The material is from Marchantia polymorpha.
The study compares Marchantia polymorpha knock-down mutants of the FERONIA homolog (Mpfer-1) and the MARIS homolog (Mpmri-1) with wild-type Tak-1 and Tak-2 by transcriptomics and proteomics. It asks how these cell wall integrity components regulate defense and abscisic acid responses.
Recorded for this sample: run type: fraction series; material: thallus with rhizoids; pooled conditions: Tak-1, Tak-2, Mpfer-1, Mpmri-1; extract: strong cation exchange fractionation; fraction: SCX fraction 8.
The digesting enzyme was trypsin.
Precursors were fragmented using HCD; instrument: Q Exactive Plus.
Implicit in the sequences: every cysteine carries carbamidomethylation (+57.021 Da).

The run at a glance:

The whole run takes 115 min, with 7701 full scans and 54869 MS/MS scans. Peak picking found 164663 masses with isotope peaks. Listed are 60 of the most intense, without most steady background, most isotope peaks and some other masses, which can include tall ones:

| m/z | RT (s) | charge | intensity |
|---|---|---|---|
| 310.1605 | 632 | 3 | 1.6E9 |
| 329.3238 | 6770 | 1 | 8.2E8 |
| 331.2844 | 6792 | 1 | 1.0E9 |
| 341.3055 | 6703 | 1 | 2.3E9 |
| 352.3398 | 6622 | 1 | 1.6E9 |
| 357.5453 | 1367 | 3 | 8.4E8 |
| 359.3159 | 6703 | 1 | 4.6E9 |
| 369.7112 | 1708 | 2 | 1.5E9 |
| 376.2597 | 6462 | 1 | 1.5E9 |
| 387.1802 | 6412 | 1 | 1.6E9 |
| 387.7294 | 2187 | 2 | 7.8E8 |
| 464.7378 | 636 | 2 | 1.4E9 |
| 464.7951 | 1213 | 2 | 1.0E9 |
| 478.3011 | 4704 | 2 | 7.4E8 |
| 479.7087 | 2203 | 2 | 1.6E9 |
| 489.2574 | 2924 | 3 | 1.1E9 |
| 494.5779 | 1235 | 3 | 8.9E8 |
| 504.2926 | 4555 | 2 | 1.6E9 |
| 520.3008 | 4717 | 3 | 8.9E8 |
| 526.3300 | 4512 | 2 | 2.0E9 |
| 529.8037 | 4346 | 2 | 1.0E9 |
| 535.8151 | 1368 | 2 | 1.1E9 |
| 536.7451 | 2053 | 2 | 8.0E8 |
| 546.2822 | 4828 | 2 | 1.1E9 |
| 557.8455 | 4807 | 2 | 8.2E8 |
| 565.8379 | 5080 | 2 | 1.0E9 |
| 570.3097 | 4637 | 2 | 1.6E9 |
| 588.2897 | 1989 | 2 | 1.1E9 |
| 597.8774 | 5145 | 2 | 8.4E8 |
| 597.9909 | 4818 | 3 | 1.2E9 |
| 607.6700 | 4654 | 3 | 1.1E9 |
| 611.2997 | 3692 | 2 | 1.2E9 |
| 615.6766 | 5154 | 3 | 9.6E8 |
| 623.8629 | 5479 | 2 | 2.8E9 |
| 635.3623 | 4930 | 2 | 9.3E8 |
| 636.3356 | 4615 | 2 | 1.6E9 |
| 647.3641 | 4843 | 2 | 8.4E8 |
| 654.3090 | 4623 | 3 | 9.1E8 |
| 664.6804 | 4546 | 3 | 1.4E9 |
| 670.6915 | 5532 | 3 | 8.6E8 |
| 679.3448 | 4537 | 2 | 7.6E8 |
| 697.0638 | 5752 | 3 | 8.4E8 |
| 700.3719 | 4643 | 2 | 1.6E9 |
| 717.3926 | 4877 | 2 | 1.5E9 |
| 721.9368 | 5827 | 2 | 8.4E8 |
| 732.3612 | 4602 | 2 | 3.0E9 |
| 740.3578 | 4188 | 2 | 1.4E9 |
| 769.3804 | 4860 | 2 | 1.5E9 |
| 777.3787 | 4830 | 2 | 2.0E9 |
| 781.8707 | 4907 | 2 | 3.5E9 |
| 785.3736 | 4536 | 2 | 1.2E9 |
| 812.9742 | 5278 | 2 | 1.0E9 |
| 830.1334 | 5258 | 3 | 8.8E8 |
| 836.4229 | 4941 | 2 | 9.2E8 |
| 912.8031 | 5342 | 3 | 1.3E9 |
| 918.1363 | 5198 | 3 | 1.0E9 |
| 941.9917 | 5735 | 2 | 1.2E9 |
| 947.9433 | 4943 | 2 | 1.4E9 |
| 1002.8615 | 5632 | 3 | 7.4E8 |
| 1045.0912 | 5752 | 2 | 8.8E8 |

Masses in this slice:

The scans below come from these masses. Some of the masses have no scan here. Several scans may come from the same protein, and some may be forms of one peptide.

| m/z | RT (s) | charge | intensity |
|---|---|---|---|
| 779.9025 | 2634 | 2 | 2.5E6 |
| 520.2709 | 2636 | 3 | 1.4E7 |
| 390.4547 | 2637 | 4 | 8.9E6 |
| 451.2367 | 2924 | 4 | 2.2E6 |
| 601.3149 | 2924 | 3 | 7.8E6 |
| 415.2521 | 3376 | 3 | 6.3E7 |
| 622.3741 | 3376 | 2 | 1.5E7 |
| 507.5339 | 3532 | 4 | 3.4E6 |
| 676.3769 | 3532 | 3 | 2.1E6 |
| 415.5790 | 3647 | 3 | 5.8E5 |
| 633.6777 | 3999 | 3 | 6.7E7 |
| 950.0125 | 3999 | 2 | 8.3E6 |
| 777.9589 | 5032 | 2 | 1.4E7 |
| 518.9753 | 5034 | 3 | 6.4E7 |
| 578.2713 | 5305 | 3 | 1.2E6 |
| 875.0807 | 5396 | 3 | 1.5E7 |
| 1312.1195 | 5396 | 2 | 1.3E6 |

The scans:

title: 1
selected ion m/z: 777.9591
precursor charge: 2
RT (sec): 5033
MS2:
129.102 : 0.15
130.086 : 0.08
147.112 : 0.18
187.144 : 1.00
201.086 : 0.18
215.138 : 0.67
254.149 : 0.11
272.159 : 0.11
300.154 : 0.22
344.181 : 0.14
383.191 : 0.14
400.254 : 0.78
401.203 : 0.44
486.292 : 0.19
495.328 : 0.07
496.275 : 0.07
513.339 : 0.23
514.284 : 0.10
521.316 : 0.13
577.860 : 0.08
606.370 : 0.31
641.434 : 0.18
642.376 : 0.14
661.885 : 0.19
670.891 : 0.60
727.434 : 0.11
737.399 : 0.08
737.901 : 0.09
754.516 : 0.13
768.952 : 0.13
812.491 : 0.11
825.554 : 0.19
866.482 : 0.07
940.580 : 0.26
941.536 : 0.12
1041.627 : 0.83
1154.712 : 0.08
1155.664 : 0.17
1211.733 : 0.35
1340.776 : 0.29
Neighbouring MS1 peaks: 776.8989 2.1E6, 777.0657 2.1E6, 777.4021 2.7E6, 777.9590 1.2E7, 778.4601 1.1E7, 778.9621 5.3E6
Top hit: TLEGITDALKLPGVK
ID confidence: 99%
Competing matches: -
From: peptidylprolyl isomerase (AXG93_3818s1590, A0A176VH22)
Interpreted peaks:
y1	147.11
y4	400.25
y5	513.34
y6	641.43
y7	754.52
y8	825.55
y9	940.58
y10	1041.63
y10++	521.32
y11	1154.71
y11++	577.86
y12	1211.73
y12++	606.37
y13	1340.78
y13++	670.89
y14++	727.43
b2	215.14
b3	344.18
b4	401.20
b5	514.28
b11	1155.66
y1-H2O	129.10
y1-NH3	130.09
y13-H2O++	661.89
b4-H2O	383.19
b5-H2O	496.28
a2	187.14
a5	486.29
precursor-H2O++	768.95
internal PGV	254.15
internal GIT	272.16
internal LEG	300.15

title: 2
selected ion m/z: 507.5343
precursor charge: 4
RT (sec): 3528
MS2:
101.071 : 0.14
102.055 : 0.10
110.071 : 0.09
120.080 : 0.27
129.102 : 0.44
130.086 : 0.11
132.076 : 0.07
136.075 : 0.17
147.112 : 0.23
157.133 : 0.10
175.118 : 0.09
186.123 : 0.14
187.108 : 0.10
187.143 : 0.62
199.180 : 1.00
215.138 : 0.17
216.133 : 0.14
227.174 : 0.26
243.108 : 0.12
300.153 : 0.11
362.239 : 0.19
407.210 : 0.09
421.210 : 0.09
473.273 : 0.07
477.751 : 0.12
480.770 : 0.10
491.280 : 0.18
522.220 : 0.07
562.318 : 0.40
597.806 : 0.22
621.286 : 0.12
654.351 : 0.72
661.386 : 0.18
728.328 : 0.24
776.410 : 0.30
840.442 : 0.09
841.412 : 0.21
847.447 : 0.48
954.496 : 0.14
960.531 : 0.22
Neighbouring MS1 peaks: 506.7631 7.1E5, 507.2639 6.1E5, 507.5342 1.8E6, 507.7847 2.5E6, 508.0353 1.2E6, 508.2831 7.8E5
Top hit: LINQNKDQILADVAESKK
ID confidence: 99%
Competing matches: -
From: peptidylprolyl isomerase (AXG93_3818s1590, A0A176VH22)
Interpreted peaks:
y1	147.11
y3	362.24
y4	491.28
y5	562.32
y6	661.39
y7	776.41
y8	847.45
y9	960.53
y9++	480.77
b2	227.17
b8	954.50
b8++	477.75
y1-H2O	129.10
y1-NH3	130.09
y4-H2O	473.27
a2	199.18
internal SK	216.13
internal NQ	243.11
internal LAD	300.15
Imm-Q	101.07
Imm-E	102.06

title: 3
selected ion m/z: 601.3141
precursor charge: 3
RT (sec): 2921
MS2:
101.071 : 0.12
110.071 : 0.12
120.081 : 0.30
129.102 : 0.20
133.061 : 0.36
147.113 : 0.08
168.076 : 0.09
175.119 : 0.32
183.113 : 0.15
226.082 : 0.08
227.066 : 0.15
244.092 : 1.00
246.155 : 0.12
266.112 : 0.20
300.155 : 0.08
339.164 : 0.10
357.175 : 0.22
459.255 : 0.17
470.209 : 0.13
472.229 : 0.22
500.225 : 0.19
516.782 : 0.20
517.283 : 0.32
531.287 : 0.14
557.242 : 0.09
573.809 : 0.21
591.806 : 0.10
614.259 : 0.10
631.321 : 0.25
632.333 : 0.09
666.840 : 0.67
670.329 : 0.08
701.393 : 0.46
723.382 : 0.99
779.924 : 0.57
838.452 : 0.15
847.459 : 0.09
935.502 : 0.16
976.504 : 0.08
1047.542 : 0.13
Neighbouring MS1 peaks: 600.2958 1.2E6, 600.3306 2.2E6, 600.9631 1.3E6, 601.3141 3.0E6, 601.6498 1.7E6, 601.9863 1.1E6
Top hit: DQILADVAESKKEEAR
ID confidence: 99%
Competing matches: -
From: peptidylprolyl isomerase (AXG93_3818s1590, A0A176VH22)
Interpreted peaks:
y1	175.12
y2	246.16
y5	632.33
y7	847.46
y8	976.50
y9	1047.54
y10++	573.81
y11++	631.32
y12++	666.84
y13++	723.38
y14++	779.92
b2	244.09
b3	357.18
b2-H2O	226.08
b2-NH3	227.07
b3-H2O	339.16
internal LAD	300.16
Imm-Q	101.07

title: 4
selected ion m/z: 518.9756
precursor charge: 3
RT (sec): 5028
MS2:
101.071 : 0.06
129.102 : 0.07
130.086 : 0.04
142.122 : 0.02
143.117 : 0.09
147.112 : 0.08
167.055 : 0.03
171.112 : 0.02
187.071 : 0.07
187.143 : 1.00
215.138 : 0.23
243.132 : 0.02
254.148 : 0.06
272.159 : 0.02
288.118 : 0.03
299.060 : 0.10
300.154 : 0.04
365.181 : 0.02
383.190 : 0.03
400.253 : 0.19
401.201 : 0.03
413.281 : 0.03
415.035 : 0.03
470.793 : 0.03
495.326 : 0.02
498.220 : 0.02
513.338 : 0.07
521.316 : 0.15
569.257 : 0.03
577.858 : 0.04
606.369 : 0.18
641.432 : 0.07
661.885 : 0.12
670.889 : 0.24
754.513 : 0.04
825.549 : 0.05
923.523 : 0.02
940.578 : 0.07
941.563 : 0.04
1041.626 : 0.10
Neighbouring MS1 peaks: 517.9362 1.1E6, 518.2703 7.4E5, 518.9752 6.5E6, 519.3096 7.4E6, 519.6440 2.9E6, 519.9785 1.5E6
Same neutral mass as scan 1, in a different charge state and at about the same time. Shared peaks include scan 1's y7, y8, y9, y10, y10++, y11++, y12++ and y13++.
Top hit: TLEGITDALKLPGVK
ID confidence: 99%
Competing matches: -
From: peptidylprolyl isomerase (AXG93_3818s1590, A0A176VH22)
Interpreted peaks:
y1	147.11
y4	400.25
y5	513.34
y6	641.43
y7	754.51
y8	825.55
y8++	413.28
y9	940.58
y9++	470.79
y10	1041.63
y10++	521.32
y11++	577.86
y12++	606.37
y13++	670.89
b2	215.14
b4	401.20
y1-H2O	129.10
y1-NH3	130.09
y13-H2O++	661.89
b4-H2O	383.19
a2	187.14
internal GI-CO	143.12
internal GI	171.11
internal EG	187.07
internal LE	243.13
internal PGV	254.15
internal GIT	272.16
internal TDA	288.12
internal LEG	300.15

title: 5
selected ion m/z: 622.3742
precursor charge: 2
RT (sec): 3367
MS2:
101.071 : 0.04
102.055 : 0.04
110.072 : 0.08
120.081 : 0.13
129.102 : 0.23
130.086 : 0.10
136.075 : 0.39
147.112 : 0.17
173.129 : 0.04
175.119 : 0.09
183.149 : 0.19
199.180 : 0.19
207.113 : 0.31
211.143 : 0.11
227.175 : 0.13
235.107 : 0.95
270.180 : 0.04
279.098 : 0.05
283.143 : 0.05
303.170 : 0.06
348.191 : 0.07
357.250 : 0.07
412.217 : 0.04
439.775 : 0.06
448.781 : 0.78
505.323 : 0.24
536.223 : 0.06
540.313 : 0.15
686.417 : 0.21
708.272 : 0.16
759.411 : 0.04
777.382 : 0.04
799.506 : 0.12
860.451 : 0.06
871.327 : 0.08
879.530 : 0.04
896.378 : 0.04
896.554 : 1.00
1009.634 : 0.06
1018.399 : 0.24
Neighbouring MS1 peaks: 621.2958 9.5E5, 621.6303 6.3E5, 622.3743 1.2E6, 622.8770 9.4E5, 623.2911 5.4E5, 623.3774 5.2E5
Top hit: YALPISNKPIK
ID confidence: 99%
Competing matches: -
From: peptidylprolyl isomerase (AXG93_3818s1590, A0A176VH22)
Interpreted peaks:
y1	147.11
y3	357.25
y6	686.42
y7	799.51
y8	896.55
y8++	448.78
y9	1009.63
y9++	505.32
b2	235.11
b3	348.19
y1-H2O	129.10
y1-NH3	130.09
y8-NH3	879.53
y8-H2O++	439.78
b5-H2O	540.31
a2	207.11
internal LP-CO	183.15
internal LP	211.14
internal PISN	412.22
Imm-Y	136.08

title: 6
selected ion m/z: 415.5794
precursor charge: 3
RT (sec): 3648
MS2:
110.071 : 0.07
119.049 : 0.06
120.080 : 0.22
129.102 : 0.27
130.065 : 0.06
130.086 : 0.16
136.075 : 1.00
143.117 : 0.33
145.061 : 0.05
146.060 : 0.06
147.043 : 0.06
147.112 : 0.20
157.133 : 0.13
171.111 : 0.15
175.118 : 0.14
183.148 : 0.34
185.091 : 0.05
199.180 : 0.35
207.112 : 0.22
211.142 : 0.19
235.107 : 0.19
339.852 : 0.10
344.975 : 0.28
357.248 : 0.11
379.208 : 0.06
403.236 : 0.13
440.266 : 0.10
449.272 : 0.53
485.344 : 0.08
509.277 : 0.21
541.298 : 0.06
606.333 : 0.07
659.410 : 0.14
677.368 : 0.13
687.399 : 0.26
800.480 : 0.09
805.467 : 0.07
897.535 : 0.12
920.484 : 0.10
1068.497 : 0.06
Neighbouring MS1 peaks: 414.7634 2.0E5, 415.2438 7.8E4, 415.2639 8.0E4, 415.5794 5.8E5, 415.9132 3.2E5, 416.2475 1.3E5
Against scan 5, this peptide measures about 0.98 Da heavier. Shared peaks include that scan's b2, y1 and y3. Shifted by that mass, divided by the ion's charge: scan 5's y6 to 687.40, y7 to 800.48, y8 to 897.54, y8++ to 449.27.
Top hit: YALPISN[+0.9840]KPIK
ID confidence: 95%
Competing matches: -
From: peptidylprolyl isomerase (AXG93_3818s1590, A0A176VH22)
Interpreted peaks:
y1	147.11
y3	357.25
y4	485.34
y6	687.40
y7	800.48
y8	897.54
y8++	449.27
b2	235.11
y1-H2O	129.10
y1-NH3	130.09
y8-H2O++	440.27
b10-NH3++	541.30
a2	207.11
internal LP-CO	183.15
internal LP	211.14
Imm-Y	136.08

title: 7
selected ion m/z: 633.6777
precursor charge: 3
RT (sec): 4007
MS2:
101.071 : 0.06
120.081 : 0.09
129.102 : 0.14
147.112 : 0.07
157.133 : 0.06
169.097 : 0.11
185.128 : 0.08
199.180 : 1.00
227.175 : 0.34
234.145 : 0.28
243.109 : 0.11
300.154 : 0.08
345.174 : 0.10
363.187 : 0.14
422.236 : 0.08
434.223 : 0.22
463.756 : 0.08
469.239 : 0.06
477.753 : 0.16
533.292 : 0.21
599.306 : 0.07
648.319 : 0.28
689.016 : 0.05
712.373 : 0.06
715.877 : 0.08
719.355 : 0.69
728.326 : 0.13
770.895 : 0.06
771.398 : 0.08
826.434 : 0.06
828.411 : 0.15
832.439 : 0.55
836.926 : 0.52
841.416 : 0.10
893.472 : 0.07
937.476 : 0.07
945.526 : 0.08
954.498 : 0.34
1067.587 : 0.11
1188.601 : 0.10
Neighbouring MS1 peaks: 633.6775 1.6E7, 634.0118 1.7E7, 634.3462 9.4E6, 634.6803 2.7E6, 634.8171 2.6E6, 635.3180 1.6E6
Against scan 2, the neutral mass is about 128.10 Da lighter. The peaks in common include that scan's b2, b8, b8++ and y1. Shifted by that mass: scan 2's y3 to 234.15 (y2 here), y4 to 363.19 (y3 here), y5 to 434.22 (y4 here), y6 to 533.29 (y5 here), y7 to 648.32 (y6 here).
Top hit: LINQNKDQILADVAESK
ID confidence: 99%
Competing matches: -
From: peptidylprolyl isomerase (AXG93_3818s1590, A0A176VH22)
Interpreted peaks:
y1	147.11
y2	234.15
y3	363.19
y4	434.22
y5	533.29
y6	648.32
y7	719.36
y8	832.44
y9	945.53
y11	1188.60
y13++	715.88
y15++	836.93
y16++	893.47
b2	227.18
b7	826.43
b8	954.50
b8++	477.75
b9	1067.59
y1-H2O	129.10
y3-H2O	345.17
y14-H2O++	770.90
y14-NH3++	771.40
y15-NH3++	828.41
b8-NH3	937.48
b8-NH3++	469.24
a2	199.18
internal LA-CO	157.13
internal LA	185.13
internal NQ	243.11
internal LAD	300.15
Imm-Q	101.07

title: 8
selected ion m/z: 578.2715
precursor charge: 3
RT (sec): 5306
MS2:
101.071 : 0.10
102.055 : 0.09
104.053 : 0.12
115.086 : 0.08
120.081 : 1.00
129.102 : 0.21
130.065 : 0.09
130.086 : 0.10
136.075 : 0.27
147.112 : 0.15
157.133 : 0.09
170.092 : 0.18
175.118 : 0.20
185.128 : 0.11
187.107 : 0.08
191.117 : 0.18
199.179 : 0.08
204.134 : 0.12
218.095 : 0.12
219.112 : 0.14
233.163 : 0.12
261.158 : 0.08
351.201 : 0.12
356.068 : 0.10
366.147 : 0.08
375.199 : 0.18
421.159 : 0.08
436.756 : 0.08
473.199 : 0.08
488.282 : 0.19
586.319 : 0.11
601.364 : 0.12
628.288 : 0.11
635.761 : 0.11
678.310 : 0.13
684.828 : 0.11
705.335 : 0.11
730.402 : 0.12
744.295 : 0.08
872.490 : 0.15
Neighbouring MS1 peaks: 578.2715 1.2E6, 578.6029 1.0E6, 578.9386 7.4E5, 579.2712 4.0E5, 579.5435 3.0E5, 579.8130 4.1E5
Top hit: unknown

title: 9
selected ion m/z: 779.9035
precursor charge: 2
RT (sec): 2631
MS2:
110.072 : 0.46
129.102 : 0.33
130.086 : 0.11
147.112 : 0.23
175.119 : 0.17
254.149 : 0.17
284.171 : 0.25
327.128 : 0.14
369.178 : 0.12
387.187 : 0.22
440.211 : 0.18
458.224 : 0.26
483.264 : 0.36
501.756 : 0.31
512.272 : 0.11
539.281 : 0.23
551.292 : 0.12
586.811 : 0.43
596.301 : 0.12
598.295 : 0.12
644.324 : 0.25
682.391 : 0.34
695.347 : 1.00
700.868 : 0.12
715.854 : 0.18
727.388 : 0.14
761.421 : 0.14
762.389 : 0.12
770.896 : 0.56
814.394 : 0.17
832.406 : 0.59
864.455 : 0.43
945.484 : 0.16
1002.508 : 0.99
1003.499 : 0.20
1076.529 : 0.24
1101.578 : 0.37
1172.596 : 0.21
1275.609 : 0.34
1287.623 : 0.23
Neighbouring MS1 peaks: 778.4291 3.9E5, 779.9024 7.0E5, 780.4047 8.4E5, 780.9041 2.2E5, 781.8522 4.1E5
Top hit: GTLDAVGLHPDGAAHK
ID confidence: 99%
Competing matches: -
From: Protein-lysine N-methyltransferase AXG93_2528s1660 (AXG93_2528s1660, A0A176WNS2)
Interpreted peaks:
y1	147.11
y2	284.17
y5	483.26
y6	598.30
y7	695.35
y8	832.41
y9	945.48
y10	1002.51
y10++	501.76
y11	1101.58
y11++	551.29
y12++	586.81
y13	1287.62
y13++	644.32
y14++	700.87
b4	387.19
b5	458.22
b8	727.39
b9	864.46
b11	1076.53
y1-H2O	129.10
y1-NH3	130.09
y8-H2O	814.39
b3-H2O	254.15
b4-H2O	369.18
b5-H2O	440.21
b6-H2O	539.28
b7-H2O	596.30
precursor-H2O++	770.90
Imm-H	110.07

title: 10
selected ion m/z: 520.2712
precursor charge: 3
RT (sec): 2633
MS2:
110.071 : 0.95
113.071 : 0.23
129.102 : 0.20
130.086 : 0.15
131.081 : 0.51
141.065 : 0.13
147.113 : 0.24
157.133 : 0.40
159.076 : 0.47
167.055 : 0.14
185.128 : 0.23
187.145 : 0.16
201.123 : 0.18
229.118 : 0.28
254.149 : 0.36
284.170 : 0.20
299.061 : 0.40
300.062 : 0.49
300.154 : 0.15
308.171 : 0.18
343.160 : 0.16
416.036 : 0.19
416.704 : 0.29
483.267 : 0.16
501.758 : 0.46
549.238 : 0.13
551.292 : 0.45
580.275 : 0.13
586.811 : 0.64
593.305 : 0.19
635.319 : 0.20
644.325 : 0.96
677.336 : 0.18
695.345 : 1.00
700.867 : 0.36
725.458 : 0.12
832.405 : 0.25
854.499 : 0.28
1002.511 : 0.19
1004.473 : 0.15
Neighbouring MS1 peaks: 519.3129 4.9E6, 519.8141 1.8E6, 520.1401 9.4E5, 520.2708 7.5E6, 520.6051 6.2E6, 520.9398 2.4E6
Same neutral mass as scan 9, at another charge and at about the same time. The peaks in common include that scan's y7, y8, y10, y10++, y11++, y12++, y13++ and y14++.
Top hit: GTLDAVGLHPDGAAHK
ID confidence: 99%
Competing matches: -
From: Protein-lysine N-methyltransferase AXG93_2528s1660 (AXG93_2528s1660, A0A176WNS2)
Interpreted peaks:
y1	147.11
y2	284.17
y5	483.27
y7	695.35
y8	832.41
y8++	416.70
y10	1002.51
y10++	501.76
y11++	551.29
y12++	586.81
y13++	644.33
y14++	700.87
b2	159.08
y1-H2O	129.10
y1-NH3	130.09
y7-H2O	677.34
y13-H2O++	635.32
b2-H2O	141.07
b3-H2O	254.15
a2	131.08
internal LD-CO	201.12
internal LD	229.12
internal LDA	300.15
internal GLH	308.17
internal DAVG	343.16
internal PDGAAH	549.24
Imm-H	110.07

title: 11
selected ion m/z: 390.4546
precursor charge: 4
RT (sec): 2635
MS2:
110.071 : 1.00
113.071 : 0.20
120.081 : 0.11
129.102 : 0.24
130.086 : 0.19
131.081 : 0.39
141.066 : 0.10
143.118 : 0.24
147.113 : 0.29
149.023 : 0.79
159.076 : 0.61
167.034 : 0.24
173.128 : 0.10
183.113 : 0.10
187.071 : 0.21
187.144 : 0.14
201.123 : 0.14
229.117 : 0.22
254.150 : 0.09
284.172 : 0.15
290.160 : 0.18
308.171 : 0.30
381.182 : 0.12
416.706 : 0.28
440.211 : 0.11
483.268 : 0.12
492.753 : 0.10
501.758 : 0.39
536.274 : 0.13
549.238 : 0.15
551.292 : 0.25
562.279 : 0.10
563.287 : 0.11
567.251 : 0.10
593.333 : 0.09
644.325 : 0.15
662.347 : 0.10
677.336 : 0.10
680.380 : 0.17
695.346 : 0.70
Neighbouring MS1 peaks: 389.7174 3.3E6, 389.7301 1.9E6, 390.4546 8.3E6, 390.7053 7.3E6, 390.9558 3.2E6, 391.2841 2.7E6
The same neutral mass as scan 10, at another charge and at about the same time. Shared peaks include scan 10's y1, y2, y5, y7, y8++, y10++, y11++ and y13++.
Top hit: GTLDAVGLHPDGAAHK
ID confidence: 99%
Competing matches: -
From: Protein-lysine N-methyltransferase AXG93_2528s1660 (AXG93_2528s1660, A0A176WNS2)
Interpreted peaks:
y1	147.11
y2	284.17
y5	483.27
y7	695.35
y8++	416.71
y10++	501.76
y11++	551.29
y13++	644.33
b2	159.08
y1-H2O	129.10
y1-NH3	130.09
y7-H2O	677.34
y10-H2O++	492.75
b2-H2O	141.07
b3-H2O	254.15
b5-H2O	440.21
a2	131.08
internal DA	187.07
internal LD-CO	201.12
internal LD	229.12
internal GLH	308.17
internal PDGAAH	549.24
Imm-H	110.07

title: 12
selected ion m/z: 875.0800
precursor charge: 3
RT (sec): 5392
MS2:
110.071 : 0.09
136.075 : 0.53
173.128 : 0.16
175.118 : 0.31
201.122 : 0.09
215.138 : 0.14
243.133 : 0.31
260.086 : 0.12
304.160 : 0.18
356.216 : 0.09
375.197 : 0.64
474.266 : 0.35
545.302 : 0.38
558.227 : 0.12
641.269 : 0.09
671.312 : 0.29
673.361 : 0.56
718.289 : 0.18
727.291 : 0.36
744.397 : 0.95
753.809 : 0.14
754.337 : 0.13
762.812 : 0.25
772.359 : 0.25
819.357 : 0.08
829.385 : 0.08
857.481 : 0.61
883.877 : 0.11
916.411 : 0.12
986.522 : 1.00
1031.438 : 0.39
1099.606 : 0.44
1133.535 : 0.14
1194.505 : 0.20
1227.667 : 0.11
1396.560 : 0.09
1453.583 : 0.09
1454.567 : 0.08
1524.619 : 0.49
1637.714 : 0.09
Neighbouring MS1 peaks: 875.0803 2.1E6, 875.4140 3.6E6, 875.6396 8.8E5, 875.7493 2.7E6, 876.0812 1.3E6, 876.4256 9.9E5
Top hit: HGFTDLTGSDYSDGAIELAQAVAER
ID confidence: 99%
Competing matches: -
From: Protein-lysine N-methyltransferase AXG93_2528s1660 (AXG93_2528s1660, A0A176WNS2)
Interpreted peaks:
y1	175.12
y2	304.16
y3	375.20
y4	474.27
y5	545.30
y6	673.36
y7	744.40
y8	857.48
y9	986.52
y10	1099.61
y12	1227.67
b5	558.23
b6	671.31
b7	772.36
b8	829.39
b9	916.41
b10	1031.44
b11	1194.51
b12++	641.27
b13	1396.56
b14	1453.58
b14++	727.29
b15	1524.62
b15++	762.81
b16	1637.71
b16++	819.36
b17++	883.88
b14-H2O++	718.29
b15-H2O++	753.81
internal LT	215.14
internal IE	243.13
internal GSD	260.09
internal IEL	356.22
Imm-H	110.07
Imm-Y	136.08

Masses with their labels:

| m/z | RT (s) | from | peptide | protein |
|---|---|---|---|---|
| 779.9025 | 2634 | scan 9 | GTLDAVGLHPDGAAHK | Protein-lysine N-methyltransferase AXG93_2528s1660 (A0A176WNS2) |
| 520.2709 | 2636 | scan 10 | GTLDAVGLHPDGAAHK | Protein-lysine N-methyltransferase AXG93_2528s1660 (A0A176WNS2) |
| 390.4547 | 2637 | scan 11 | GTLDAVGLHPDGAAHK | Protein-lysine N-methyltransferase AXG93_2528s1660 (A0A176WNS2) |
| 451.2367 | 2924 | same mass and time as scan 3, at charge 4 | DQILADVAESKKEEAR | peptidylprolyl isomerase (A0A176VH22) |
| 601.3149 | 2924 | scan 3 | DQILADVAESKKEEAR | peptidylprolyl isomerase (A0A176VH22) |
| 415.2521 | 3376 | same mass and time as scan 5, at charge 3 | YALPISNKPIK | peptidylprolyl isomerase (A0A176VH22) |
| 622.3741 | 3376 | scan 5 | YALPISNKPIK | peptidylprolyl isomerase (A0A176VH22) |
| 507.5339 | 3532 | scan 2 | LINQNKDQILADVAESKK | peptidylprolyl isomerase (A0A176VH22) |
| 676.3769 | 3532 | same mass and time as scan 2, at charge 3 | LINQNKDQILADVAESKK | peptidylprolyl isomerase (A0A176VH22) |
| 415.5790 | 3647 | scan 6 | YALPISN[+0.9840]KPIK | peptidylprolyl isomerase (A0A176VH22) |
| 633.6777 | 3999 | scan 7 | LINQNKDQILADVAESK | peptidylprolyl isomerase (A0A176VH22) |
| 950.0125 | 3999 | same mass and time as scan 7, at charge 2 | LINQNKDQILADVAESK | peptidylprolyl isomerase (A0A176VH22) |
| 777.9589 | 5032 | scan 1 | TLEGITDALKLPGVK | peptidylprolyl isomerase (A0A176VH22) |
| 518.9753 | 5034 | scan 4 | TLEGITDALKLPGVK | peptidylprolyl isomerase (A0A176VH22) |
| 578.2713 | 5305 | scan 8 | not assigned | - |
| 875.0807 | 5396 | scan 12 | HGFTDLTGSDYSDGAIELAQAVAER | Protein-lysine N-methyltransferase AXG93_2528s1660 (A0A176WNS2) |
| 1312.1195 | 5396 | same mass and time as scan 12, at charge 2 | HGFTDLTGSDYSDGAIELAQAVAER | Protein-lysine N-methyltransferase AXG93_2528s1660 (A0A176WNS2) |

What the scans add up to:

- Scans 1, 2, 3, 4, 5, 6 and 7: 5 peptides of peptidylprolyl isomerase (AXG93_3818s1590, A0A176VH22). These scans cover residues 165-175, 180-194 and 209-230 of its 494 residues.
- Scans 9, 10, 11 and 12: 2 peptides of Protein-lysine N-methyltransferase AXG93_2528s1660 (AXG93_2528s1660, A0A176WNS2). These scans cover residues 186-210 and 239-254 of its 374 residues.